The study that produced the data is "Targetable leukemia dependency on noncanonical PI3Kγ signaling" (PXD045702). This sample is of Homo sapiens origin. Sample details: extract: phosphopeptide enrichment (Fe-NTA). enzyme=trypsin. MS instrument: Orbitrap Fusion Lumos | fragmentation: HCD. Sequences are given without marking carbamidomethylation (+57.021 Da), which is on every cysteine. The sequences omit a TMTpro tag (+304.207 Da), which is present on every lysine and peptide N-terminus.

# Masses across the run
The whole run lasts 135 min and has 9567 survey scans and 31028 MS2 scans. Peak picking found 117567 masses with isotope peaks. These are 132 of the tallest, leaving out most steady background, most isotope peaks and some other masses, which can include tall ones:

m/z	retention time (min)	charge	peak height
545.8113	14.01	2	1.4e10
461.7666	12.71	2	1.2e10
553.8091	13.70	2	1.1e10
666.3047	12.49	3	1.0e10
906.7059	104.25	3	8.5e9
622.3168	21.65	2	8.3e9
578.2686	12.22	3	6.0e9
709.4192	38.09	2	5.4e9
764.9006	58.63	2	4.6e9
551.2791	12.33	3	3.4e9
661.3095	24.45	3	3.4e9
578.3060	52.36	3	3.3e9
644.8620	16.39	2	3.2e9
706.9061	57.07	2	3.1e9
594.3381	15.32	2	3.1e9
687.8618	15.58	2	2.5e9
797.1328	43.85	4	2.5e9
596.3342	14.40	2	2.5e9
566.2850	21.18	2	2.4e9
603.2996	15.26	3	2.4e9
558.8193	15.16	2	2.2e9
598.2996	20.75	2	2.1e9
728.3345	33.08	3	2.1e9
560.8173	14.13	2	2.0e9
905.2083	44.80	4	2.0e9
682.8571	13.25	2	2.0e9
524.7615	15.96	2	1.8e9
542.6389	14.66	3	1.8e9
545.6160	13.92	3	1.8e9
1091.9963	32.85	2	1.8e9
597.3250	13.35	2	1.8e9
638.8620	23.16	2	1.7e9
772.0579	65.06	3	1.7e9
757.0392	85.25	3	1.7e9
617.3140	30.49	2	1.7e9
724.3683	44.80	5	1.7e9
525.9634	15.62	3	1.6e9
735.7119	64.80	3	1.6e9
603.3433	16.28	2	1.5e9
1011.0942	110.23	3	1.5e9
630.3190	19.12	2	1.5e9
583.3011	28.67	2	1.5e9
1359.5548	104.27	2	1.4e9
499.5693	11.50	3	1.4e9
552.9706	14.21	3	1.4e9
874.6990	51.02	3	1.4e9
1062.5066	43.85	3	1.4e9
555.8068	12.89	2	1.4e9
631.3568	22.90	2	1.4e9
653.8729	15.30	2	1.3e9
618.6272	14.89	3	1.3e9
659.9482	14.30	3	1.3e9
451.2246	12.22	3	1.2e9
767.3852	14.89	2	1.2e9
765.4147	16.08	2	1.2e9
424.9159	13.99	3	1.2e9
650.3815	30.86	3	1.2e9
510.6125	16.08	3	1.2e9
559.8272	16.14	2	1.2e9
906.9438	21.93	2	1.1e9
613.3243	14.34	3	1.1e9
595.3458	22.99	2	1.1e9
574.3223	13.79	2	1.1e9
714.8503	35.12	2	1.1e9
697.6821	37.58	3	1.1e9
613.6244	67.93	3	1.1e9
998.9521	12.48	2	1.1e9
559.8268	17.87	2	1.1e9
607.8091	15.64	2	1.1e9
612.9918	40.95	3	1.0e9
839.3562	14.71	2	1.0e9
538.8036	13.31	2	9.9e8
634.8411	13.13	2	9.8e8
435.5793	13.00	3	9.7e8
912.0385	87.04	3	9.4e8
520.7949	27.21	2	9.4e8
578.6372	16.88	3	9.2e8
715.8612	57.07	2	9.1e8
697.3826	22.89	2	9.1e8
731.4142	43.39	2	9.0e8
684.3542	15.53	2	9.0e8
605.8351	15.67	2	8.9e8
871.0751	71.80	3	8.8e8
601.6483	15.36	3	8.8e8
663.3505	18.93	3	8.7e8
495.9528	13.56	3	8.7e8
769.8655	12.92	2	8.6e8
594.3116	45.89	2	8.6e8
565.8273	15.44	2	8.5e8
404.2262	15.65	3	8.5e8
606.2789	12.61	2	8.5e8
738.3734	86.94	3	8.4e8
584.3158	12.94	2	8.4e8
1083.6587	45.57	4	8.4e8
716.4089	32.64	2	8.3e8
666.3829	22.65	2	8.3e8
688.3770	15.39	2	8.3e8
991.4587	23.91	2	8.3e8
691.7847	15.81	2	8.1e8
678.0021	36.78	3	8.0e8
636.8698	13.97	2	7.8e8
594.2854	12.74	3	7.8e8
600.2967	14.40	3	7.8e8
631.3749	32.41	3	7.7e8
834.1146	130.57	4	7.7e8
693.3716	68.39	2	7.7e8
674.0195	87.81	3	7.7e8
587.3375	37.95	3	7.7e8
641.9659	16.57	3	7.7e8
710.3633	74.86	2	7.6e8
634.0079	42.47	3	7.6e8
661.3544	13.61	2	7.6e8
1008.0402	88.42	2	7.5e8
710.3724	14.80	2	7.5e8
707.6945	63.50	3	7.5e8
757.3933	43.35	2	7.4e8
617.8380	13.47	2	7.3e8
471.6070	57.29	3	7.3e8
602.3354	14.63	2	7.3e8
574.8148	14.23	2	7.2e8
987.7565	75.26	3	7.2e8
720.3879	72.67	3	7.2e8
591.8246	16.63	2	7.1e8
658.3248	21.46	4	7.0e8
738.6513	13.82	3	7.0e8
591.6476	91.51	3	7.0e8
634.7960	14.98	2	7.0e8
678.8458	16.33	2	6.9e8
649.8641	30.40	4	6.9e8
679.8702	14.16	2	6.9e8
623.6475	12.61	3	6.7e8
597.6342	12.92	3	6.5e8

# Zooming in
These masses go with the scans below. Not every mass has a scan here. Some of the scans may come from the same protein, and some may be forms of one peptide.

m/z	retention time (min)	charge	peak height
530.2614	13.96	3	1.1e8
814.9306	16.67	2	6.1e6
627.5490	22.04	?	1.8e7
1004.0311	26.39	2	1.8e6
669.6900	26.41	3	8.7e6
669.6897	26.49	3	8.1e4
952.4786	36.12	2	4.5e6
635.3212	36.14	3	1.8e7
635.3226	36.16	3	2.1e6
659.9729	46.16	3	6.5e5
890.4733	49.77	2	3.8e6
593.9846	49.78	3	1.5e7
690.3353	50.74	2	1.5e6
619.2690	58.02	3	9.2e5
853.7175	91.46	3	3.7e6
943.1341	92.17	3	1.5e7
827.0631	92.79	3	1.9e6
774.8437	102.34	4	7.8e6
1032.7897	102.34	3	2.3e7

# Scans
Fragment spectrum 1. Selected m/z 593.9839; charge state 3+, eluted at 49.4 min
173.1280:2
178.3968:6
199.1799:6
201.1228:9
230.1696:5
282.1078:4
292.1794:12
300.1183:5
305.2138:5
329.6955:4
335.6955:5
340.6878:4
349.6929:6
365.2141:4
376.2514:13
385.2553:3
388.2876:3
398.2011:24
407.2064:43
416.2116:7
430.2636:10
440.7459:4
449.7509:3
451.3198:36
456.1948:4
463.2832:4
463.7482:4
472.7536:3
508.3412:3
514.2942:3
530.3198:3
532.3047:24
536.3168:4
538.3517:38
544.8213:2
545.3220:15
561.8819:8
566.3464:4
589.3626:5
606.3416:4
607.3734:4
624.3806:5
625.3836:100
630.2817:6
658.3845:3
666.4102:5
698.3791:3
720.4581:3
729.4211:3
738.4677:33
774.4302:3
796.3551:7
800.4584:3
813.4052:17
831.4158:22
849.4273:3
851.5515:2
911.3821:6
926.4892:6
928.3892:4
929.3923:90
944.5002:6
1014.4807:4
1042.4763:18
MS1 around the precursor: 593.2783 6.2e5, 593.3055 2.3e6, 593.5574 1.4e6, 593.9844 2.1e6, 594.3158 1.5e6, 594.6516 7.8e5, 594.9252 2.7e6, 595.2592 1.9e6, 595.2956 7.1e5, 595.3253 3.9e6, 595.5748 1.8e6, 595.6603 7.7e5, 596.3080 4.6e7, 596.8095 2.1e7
Peak labels: 451.3198 (y(1)); 538.3517 (y(2)); 625.3836 (y(3)); 738.4677 (y(4)); 851.5515 (y(5)); 376.2514 (b(1)); 463.2832 (b(2)); 630.2817 (b(3)); 929.3923 (b(6)); 1042.4763 (b(7)); 607.3734 (y(3)-H2O); 720.4581 (y(4)-H2O); 532.3047 (b(3)-H3PO4); 796.3551 (b(5)-H2O); 831.4158 (b(6)-H3PO4); 911.3821 (b(6)-H2O); 944.5002 (b(7)-H3PO4); 1014.4807 (a(7)); 173.1280 (internal IS-CO); 201.1228 (internal IS); 282.1078 (internal PSD-H2O); 300.1183 (internal PSD); 305.2138 (whole tag)
Best candidate: ASS[Phospho]PSDIISSK
Chance of being right: 98%
Lower-ranked matches: none in contention
From: Zinc finger protein 608 (ZNF608, Q9ULD9)

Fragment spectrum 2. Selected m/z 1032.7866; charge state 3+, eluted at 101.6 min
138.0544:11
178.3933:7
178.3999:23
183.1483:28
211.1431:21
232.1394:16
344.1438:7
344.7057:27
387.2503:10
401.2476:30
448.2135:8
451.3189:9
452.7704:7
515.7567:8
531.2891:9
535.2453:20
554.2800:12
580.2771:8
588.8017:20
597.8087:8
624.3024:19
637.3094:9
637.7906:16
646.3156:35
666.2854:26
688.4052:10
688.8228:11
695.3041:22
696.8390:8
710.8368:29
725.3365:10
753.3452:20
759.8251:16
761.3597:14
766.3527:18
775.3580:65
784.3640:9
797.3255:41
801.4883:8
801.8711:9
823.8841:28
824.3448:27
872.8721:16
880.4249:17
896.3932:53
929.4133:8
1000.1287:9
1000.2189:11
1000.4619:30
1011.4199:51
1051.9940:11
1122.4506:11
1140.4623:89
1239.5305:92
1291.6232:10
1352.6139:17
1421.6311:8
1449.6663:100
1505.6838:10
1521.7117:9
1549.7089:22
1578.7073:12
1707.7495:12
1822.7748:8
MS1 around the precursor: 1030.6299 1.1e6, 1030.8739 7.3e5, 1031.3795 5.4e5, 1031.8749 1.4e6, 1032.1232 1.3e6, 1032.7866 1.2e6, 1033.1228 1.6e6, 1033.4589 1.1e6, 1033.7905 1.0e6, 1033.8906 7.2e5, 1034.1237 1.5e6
Peak labels: 232.1394 (y(2)); 448.2135 (y(4)); 535.2453 (y(5)); 666.2854 (y(6)); 797.3255 (y(7)); 896.3932 (y(8)); 1011.4199 (y(9)); 1140.4623 (y(10)); 1239.5305 (y(11)); 1352.6139 (y(12)); 1449.6663 (y(13)); 725.3365 (y(13)++); 1578.7073 (y(14)); 1707.7495 (y(15)); 1822.7748 (y(16)); 515.7567 (b(6)++); 580.2771 (b(7)++); 637.7906 (b(8)++); 695.3041 (b(9)++); 759.8251 (b(10)++); 824.3448 (b(11)++); 872.8721 (b(12)++); 929.4133 (b(13)++); 1122.4506 (y(10)-H2O); 688.4052 (b(4)-H3PO4); 344.7057 (b(4)-H3PO4++); 801.4883 (b(5)-H3PO4); 401.2476 (b(5)-H3PO4++); 531.2891 (b(7)-H3PO4++); 588.8017 (b(8)-H3PO4++); 1291.6232 (b(9)-H3PO4); 646.3156 (b(9)-H3PO4++); 710.8368 (b(10)-H3PO4++); 1549.7089 (b(11)-H3PO4); 775.3580 (b(11)-H3PO4++); 823.8841 (b(12)-H3PO4++); 880.4249 (b(13)-H3PO4++); 1051.9940 (b(16)-H3PO4++); 1000.1287 (parent-H3PO4+++); 183.1483 (internal PI-CO); 211.1431 (internal PI); 344.1438 (internal VED); 554.2800 (internal PIVED); 1000.4619 (parent-H3PO4+++ M+1)
Best candidate: RGTS[Phospho]LMEDDEEPIVEDVMMSSEGR
Chance of being right: 85%
Lower-ranked matches: RGT[Phospho]SLMEDDEEPIVEDVMMSSEGR (15%)
Same sequence; the site is what is uncertain.
From: Cohesin subunit SA-2 (STAG2, Q8N3U4)

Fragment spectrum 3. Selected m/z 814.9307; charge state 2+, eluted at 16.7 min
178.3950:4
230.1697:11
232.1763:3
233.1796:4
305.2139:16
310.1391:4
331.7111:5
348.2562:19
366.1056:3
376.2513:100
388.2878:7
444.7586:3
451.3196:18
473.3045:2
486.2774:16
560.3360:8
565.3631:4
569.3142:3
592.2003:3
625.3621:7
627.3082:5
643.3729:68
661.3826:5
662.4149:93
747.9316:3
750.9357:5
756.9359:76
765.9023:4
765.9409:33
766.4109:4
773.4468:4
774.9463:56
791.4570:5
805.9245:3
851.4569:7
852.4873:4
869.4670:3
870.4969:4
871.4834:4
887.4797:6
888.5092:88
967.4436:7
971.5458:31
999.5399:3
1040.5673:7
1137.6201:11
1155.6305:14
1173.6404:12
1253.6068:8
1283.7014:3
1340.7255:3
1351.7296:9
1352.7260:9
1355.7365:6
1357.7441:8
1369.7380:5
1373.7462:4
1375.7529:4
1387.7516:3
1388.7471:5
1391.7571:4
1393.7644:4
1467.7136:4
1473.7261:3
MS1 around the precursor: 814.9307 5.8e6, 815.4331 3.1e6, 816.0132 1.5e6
Peak labels: 451.3196 (y(1)); 565.3631 (y(2)); 662.4149 (y(3)); 791.4570 (y(4)); 888.5092 (y(5)); 444.7586 (y(5)++); 1253.6068 (y(8)); 627.3082 (y(8)++); 376.2513 (b(1)); 473.3045 (b(2)); 560.3360 (b(3)); 967.4436 (b(6)); 773.4468 (y(4)-H2O); 870.4969 (y(5)-H2O); 871.4834 (y(5)-NH3); 971.5458 (y(6)-H3PO4); 486.2774 (y(6)-H3PO4++); 1155.6305 (y(8)-H3PO4); 643.3729 (b(4)-H3PO4); 869.4670 (b(6)-H3PO4); 348.2562 (a(1)); 765.9409 (parent-H3PO4++); 805.9245 (parent-H2O++); 366.1056 (internal PST[Phospho]); 592.2003 (internal PST[Phospho]PE); 305.2139 (whole tag)
Best candidate: APST[Phospho]PEPNK
Chance of being right: 99%
Lower-ranked matches: none in contention
From: Zinc finger protein 608 (ZNF608, Q9ULD9)

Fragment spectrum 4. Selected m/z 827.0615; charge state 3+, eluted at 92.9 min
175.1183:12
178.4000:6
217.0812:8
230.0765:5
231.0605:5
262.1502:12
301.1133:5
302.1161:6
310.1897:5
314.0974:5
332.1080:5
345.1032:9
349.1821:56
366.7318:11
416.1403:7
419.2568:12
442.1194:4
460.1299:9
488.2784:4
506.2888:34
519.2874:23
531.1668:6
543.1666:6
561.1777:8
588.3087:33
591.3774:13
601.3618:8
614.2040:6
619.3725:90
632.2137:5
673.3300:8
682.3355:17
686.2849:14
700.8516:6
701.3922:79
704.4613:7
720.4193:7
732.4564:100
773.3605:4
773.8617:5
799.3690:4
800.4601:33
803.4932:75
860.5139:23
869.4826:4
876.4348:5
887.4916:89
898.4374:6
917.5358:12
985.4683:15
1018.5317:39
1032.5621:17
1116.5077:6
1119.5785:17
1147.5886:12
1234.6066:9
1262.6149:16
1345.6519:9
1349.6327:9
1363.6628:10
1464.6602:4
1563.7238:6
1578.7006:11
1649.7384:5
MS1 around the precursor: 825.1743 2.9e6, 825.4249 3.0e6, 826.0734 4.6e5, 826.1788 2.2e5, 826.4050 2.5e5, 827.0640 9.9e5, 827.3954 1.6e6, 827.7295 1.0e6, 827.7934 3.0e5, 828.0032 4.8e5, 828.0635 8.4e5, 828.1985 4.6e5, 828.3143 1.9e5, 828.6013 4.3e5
Peak labels: 175.1183 (y(1)); 262.1502 (y(2)); 349.1821 (y(3)); 519.2874 (y(5)); 686.2849 (y(6)); 799.3690 (y(7)); 898.4374 (y(8)); 985.4683 (y(9)); 1116.5077 (y(10)); 419.2568 (b(1)); 506.2888 (b(2)); 619.3725 (b(3)); 732.4564 (b(4)); 803.4932 (b(5)); 860.5139 (b(6)); 917.5358 (b(7)); 1032.5621 (b(8)); 1147.5886 (b(9)); 1262.6149 (b(10)); 1363.6628 (b(11)); 588.3087 (y(6)-H3PO4); 701.3922 (y(7)-H3PO4); 800.4601 (y(8)-H3PO4); 887.4916 (y(9)-H3PO4); 1018.5317 (y(10)-H3PO4); 1119.5785 (y(11)-H3PO4); 1234.6066 (y(12)-H3PO4); 1349.6327 (y(13)-H3PO4); 1464.6602 (y(14)-H3PO4); 1578.7006 (y(16)-H3PO4); 1649.7384 (y(17)-H3PO4); 488.2784 (b(2)-H2O); 601.3618 (b(3)-H2O); 1345.6519 (b(11)-H2O); 1563.7238 (b(13)-H2O); 591.3774 (a(3)); 704.4613 (a(4)); 217.0812 (internal DT); 230.0765 (internal GGD); 231.0605 (internal DD); 301.1133 (internal AGGD); 314.0974 (internal DDT-H2O); 332.1080 (internal DDT); 345.1032 (internal GGDD)
Best candidate: NSLLAGGDDDTMSVIS[Phospho]GISSR
Chance of being right: 99%
Lower-ranked matches: none in contention
From: Cohesin subunit SA-2 (STAG2, Q8N3U4)

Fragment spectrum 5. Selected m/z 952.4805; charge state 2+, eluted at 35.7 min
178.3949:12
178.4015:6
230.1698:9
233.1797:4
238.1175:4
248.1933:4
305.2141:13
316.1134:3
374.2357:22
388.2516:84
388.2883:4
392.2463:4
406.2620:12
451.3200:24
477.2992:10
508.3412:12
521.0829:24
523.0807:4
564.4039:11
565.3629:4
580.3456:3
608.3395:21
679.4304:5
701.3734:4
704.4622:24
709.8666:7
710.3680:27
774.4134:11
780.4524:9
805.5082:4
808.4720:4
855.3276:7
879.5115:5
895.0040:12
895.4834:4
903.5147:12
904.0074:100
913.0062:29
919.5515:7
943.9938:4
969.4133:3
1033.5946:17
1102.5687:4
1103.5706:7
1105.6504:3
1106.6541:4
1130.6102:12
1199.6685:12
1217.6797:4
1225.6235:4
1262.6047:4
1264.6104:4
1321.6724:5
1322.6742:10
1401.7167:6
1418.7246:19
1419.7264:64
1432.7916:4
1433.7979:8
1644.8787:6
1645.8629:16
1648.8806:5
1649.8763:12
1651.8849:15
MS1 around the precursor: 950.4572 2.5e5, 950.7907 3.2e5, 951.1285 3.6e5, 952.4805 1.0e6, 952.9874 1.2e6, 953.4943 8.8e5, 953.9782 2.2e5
Peak labels: 451.3200 (y(1)); 564.4039 (y(2)); 679.4304 (y(3)); 808.4720 (y(4)); 879.5115 (y(5)); 1321.6724 (y(9)); 1418.7246 (y(10)); 709.8666 (y(10)++); 305.2141 (whole tag)
Best candidate: T[Phospho]PPNCAAEDIK
Chance of being right: 90%
Lower-ranked matches: none in contention
From: Zinc finger protein 608 (ZNF608, Q9ULD9)

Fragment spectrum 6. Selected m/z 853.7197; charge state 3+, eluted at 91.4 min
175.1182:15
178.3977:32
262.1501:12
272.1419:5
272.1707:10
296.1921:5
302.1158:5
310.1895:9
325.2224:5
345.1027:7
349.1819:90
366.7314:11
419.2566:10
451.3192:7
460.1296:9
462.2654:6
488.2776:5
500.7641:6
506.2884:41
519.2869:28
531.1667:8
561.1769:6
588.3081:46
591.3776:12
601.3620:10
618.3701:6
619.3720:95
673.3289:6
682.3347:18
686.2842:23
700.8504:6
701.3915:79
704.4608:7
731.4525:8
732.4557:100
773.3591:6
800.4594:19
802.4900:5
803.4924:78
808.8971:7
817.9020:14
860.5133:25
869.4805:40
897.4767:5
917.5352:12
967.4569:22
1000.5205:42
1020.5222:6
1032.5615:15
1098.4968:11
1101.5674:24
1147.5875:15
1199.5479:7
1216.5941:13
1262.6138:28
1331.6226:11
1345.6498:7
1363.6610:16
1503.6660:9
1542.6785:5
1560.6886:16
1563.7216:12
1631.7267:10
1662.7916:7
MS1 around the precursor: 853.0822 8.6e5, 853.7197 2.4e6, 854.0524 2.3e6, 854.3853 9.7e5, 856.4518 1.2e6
Against scan 4, this peptide measures about 79.97 Da heavier. Recurring here: that scan's b(9), b(10), b(11), y(1), y(2), y(3), y(5) and y(6).
Peak labels: 175.1182 (y(1)); 262.1501 (y(2)); 349.1819 (y(3)); 462.2654 (y(4)); 519.2869 (y(5)); 686.2842 (y(6)); 419.2566 (b(1)); 506.2884 (b(2)); 619.3720 (b(3)); 732.4557 (b(4)); 803.4924 (b(5)); 860.5133 (b(6)); 917.5352 (b(7)); 1032.5615 (b(8)); 1147.5875 (b(9)); 1262.6138 (b(10)); 1363.6610 (b(11)); 588.3081 (y(6)-H3PO4); 701.3915 (y(7)-H3PO4); 800.4594 (y(8)-H3PO4); 967.4569 (y(9)-H3PO4); 1098.4968 (y(10)-H3PO4); 1199.5479 (y(11)-H3PO4); 488.2776 (b(2)-H2O); 601.3620 (b(3)-H2O); 1345.6498 (b(11)-H2O); 1563.7216 (b(13)-H3PO4); 1662.7916 (b(14)-H3PO4); 591.3776 (a(3)); 704.4608 (a(4)); 345.1027 (internal GGDD)
Best candidate: NSLLAGGDDDTMS[Phospho]VIS[Phospho]GISSR
Chance of being right: 99%
Lower-ranked matches: none in contention
From: Cohesin subunit SA-2 (STAG2, Q8N3U4)

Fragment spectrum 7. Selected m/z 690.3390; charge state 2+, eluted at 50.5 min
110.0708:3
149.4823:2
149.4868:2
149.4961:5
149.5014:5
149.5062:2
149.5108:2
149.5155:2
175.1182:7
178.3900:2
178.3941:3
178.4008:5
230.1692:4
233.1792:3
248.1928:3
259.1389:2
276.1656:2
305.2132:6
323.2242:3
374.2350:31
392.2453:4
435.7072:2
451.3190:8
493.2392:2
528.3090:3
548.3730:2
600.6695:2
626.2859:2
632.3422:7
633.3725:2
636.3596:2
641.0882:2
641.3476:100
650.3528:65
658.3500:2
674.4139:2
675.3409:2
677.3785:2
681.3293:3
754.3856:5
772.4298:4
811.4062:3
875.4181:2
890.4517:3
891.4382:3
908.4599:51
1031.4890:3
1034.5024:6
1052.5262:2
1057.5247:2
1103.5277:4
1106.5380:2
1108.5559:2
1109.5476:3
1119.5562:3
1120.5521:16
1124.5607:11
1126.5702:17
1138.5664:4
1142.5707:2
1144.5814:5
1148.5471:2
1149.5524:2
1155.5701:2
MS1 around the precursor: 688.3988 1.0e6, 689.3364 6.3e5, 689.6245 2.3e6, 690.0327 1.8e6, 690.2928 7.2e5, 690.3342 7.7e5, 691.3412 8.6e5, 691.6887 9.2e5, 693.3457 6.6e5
Peak labels: 175.1182 (y(1)); 276.1656 (y(2)); 754.3856 (y(6)); 811.4062 (y(7)); 908.4599 (y(8)); 626.2859 (b(3)); 259.1389 (y(2)-NH3); 493.2392 (y(4)-NH3); 890.4517 (y(8)-H2O); 891.4382 (y(8)-NH3); 528.3090 (b(3)-H3PO4); 772.4298 (b(5)-H3PO4); 641.3476 (parent-H3PO4++); 681.3293 (parent-H2O++); 305.2132 (whole tag)
Best candidate: S[Phospho]PGPFFSTR
Chance of being right: 99%
Lower-ranked matches: none in contention
From: Regulator of telomere elongation helicase 1 (RTEL1, Q9NZ71)

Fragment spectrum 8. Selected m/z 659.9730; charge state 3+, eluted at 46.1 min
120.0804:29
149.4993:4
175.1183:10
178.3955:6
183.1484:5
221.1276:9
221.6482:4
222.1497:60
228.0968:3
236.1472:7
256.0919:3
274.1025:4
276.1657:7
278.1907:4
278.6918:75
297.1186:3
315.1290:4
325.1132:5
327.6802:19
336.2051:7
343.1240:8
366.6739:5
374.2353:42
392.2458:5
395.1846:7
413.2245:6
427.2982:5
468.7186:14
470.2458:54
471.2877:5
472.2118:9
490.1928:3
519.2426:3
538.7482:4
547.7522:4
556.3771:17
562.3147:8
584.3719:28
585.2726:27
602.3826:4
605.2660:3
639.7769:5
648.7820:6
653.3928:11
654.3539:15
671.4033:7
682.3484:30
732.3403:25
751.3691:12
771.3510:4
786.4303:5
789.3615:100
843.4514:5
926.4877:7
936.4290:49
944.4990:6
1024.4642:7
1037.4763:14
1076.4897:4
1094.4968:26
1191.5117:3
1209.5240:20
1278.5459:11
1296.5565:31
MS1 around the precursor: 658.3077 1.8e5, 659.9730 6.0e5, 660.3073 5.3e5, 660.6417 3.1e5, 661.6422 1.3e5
Peak labels: 175.1183 (y(1)); 276.1657 (y(2)); 413.2245 (y(3)); 470.2458 (y(4)); 585.2726 (y(5)); 732.3403 (y(6)); 366.6739 (y(6)++); 789.3615 (y(7)); 395.1846 (y(7)++); 936.4290 (y(8)); 468.7186 (y(8)++); 1037.4763 (y(9)); 519.2426 (y(9)++); 1094.4968 (y(10)); 547.7522 (y(10)++); 1209.5240 (y(11)); 605.2660 (y(11)++); 1296.5565 (y(12)); 648.7820 (y(12)++); 472.2118 (b(1)); 682.3484 (b(3)); 771.3510 (y(7)-H2O); 1076.4897 (y(10)-H2O); 538.7482 (y(10)-H2O++); 1191.5117 (y(11)-H2O); 1278.5459 (y(12)-H2O); 639.7769 (y(12)-H2O++); 471.2877 (b(2)-H3PO4); 584.3719 (b(3)-H3PO4); 671.4033 (b(4)-H3PO4); 751.3691 (b(4)-H2O); 786.4303 (b(5)-H3PO4); 843.4514 (b(6)-H3PO4); 944.4990 (b(7)-H3PO4); 1024.4642 (b(7)-H2O); 654.3539 (a(3)); 256.0919 (internal N[Deamidated]GT-H2O); 274.1025 (internal N[Deamidated]GT); 120.0804 (Imm-F)
Best candidate: S[Phospho]PISN[Deamidated]GTFGFDGHTR
Chance of being right: 90%
Lower-ranked matches: none in contention
From: Sodium-dependent phosphate transporter 2 (SLC20A2, Q08357)

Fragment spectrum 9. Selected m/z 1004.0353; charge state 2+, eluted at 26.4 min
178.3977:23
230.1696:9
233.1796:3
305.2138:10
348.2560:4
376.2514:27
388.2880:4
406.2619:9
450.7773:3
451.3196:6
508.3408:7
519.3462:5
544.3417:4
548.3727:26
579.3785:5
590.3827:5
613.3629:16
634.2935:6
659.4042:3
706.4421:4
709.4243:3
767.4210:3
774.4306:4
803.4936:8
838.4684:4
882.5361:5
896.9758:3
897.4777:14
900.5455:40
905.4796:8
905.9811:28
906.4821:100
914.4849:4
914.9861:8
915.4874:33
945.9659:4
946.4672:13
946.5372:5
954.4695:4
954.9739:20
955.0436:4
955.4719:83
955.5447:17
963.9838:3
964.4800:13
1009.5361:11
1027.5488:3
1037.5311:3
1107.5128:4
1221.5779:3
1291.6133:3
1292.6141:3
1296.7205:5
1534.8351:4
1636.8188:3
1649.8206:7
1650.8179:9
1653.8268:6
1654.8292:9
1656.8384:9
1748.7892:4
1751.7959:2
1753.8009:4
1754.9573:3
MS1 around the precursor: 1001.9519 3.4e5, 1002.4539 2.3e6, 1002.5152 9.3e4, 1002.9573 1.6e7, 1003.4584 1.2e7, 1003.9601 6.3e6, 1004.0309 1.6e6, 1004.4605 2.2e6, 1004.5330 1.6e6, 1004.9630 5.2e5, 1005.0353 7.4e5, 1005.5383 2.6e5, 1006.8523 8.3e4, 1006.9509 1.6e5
Peak labels: 451.3196 (y(1)); 548.3727 (y(2)); 706.4421 (y(4)); 803.4936 (y(5)); 900.5455 (y(6)); 1296.7205 (y(11)); 376.2514 (b(1)); 544.3417 (b(3)); 1107.5128 (b(9)); 882.5361 (y(6)-H2O); 767.4210 (y(14)-H3PO4++); 613.3629 (b(4)-H3PO4); 838.4684 (b(7)-H3PO4); 1009.5361 (b(9)-H3PO4); 348.2560 (a(1)); 955.0436 (parent-H3PO4++); 305.2138 (whole tag)
Best candidate: APAS[Phospho]PGAGNPPGTPK
Chance of being right: 99%
Lower-ranked matches: none in contention
From: Zinc finger protein 608 (ZNF608, Q9ULD9)

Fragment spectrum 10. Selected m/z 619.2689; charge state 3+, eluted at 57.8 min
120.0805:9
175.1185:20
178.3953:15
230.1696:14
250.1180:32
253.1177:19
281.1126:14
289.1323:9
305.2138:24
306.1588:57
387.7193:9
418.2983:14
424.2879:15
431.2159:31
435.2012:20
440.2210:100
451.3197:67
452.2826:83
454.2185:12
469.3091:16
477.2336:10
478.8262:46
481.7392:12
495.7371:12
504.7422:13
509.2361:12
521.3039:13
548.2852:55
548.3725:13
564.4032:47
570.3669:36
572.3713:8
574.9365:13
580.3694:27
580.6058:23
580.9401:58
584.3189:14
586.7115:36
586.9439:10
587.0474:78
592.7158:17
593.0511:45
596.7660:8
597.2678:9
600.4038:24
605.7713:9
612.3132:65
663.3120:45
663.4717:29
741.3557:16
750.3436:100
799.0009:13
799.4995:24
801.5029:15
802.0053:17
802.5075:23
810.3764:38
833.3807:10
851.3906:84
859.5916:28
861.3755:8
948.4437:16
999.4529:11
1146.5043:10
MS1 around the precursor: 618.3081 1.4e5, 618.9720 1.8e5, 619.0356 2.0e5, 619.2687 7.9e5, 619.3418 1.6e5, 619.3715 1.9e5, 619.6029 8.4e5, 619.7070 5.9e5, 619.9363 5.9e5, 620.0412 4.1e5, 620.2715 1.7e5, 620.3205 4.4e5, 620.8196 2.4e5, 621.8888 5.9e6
Peak labels: 175.1185 (y(1)); 306.1588 (y(2)); 435.2012 (y(3)); 548.2852 (y(4)); 663.3120 (y(5)); 750.3436 (y(6)); 851.3906 (y(7)); 948.4437 (y(8)); 452.2826 (b(1)); 612.3132 (b(2)); 741.3557 (b(3)); 289.1323 (y(2)-NH3); 833.3807 (y(7)-H2O); 509.2361 (y(9)-H3PO4++); 1146.5043 (y(10)-H3PO4); 810.3764 (b(4)-H3PO4); 424.2879 (a(1)); 584.3189 (a(2)); 120.0805 (Imm-F); 305.2138 (whole tag)
Best candidate: FCES[Phospho]PTSDLEMR
Chance of being right: 99%
Lower-ranked matches: none in contention
From: Zinc finger protein 608 (ZNF608, Q9ULD9)

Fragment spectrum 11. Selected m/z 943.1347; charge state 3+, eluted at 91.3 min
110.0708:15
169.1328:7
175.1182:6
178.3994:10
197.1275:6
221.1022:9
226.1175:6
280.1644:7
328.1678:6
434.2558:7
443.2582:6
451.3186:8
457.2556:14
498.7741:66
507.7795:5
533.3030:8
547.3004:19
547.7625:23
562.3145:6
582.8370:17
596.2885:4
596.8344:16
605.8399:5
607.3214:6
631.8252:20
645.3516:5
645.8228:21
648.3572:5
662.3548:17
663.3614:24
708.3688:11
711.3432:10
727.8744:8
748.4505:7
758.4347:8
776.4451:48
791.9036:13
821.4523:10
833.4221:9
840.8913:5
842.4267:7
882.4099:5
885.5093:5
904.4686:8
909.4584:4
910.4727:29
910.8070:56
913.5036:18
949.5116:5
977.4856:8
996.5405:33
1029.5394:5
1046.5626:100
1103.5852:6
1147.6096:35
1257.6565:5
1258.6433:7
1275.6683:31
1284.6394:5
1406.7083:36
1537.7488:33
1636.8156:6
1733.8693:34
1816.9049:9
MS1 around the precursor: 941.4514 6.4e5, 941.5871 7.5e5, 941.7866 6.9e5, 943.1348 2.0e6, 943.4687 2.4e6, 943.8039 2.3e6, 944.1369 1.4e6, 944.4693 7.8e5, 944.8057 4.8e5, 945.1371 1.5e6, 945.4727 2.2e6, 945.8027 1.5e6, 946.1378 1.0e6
Peak labels: 175.1182 (y(1)); 607.3214 (y(5)); 708.3688 (y(6)); 821.4523 (y(7)); 949.5116 (y(8)); 1046.5626 (y(9)); 1147.6096 (y(10)); 1275.6683 (y(11)); 1406.7083 (y(12)); 1537.7488 (y(13)); 1636.8156 (y(14)); 1733.8693 (y(15)); 434.2558 (b(1)); 562.3145 (b(2)); 663.3614 (b(3)); 776.4451 (b(4)); 913.5036 (b(5)); 457.2556 (b(5)++); 547.7625 (b(6)++); 596.2885 (b(7)++); 645.8228 (b(8)++); 711.3432 (b(9)++); 840.8913 (b(11)++); 1029.5394 (y(9)-NH3); 1257.6565 (y(11)-H2O); 1258.6433 (y(11)-NH3); 1816.9049 (y(16)-H3PO4); 977.4856 (y(17)-H3PO4++); 645.3516 (b(3)-H2O); 758.4347 (b(4)-H2O); 996.5405 (b(6)-H3PO4); 498.7741 (b(6)-H3PO4++); 547.3004 (b(7)-H3PO4++); 596.8344 (b(8)-H3PO4++); 662.3548 (b(9)-H3PO4++); 727.8744 (b(10)-H3PO4++); 791.9036 (b(11)-H3PO4++); 842.4267 (b(12)-H3PO4++); 882.4099 (b(12)-H2O++); 748.4505 (a(4)); 885.5093 (a(5)); 910.4727 (parent-H3PO4+++); 169.1328 (internal PV-CO); 197.1275 (internal PV); 226.1175 (internal PQ); 328.1678 (internal PVM); 110.0708 (Imm-H); 910.8070 (parent-H3PO4+++ M+1)
Best candidate: EQTLHT[Phospho]PVMMQTPQLTSTIMR
Chance of being right: 99%
Lower-ranked matches: none in contention
From: Cohesin subunit SA-2 (STAG2, Q8N3U4)

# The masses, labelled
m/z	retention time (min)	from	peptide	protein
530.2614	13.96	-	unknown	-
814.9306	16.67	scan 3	APST[Phospho]PEPNK	ZNF608
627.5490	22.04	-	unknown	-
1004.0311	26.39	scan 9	APAS[Phospho]PGAGNPPGTPK	ZNF608
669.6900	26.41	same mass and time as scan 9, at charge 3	APAS[Phospho]PGAGNPPGTPK	ZNF608
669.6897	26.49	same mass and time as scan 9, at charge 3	APAS[Phospho]PGAGNPPGTPK	ZNF608
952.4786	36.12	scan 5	T[Phospho]PPNCAAEDIK	ZNF608
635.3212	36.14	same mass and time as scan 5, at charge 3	T[Phospho]PPNCAAEDIK	ZNF608
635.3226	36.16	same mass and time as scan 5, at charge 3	T[Phospho]PPNCAAEDIK	ZNF608
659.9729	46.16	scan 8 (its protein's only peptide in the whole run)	S[Phospho]PISN[Deamidated]GTFGFDGHTR	SLC20A2 (rests on one peptide)
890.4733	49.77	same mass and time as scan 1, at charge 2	ASS[Phospho]PSDIISSK	ZNF608
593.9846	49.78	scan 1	ASS[Phospho]PSDIISSK	ZNF608
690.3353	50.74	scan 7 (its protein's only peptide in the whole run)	S[Phospho]PGPFFSTR	RTEL1 (rests on one peptide)
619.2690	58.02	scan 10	FCES[Phospho]PTSDLEMR	ZNF608
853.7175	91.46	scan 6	NSLLAGGDDDTMS[Phospho]VIS[Phospho]GISSR	STAG2
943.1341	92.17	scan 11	EQTLHT[Phospho]PVMMQTPQLTSTIMR	STAG2
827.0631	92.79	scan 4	NSLLAGGDDDTMSVIS[Phospho]GISSR	STAG2
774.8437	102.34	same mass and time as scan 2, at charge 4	RGTS[Phospho]LMEDDEEPIVEDVMMSSEGR (site uncertain)	STAG2
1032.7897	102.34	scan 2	RGTS[Phospho]LMEDDEEPIVEDVMMSSEGR (site uncertain)	STAG2

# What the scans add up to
- Scans 1, 3, 5, 9 and 10: 5 peptides of Zinc finger protein 608 (ZNF608, Q9ULD9). These scans cover residues 418-429, 481-491, 624-638, 962-972 and 1156-1164 of its 1512 residues.
- Scans 2, 4, 6 and 11: 3 peptides of Cohesin subunit SA-2 (STAG2, Q8N3U4). These scans cover residues 1046-1066, 1107-1127 and 1158-1181 of its 1231 residues.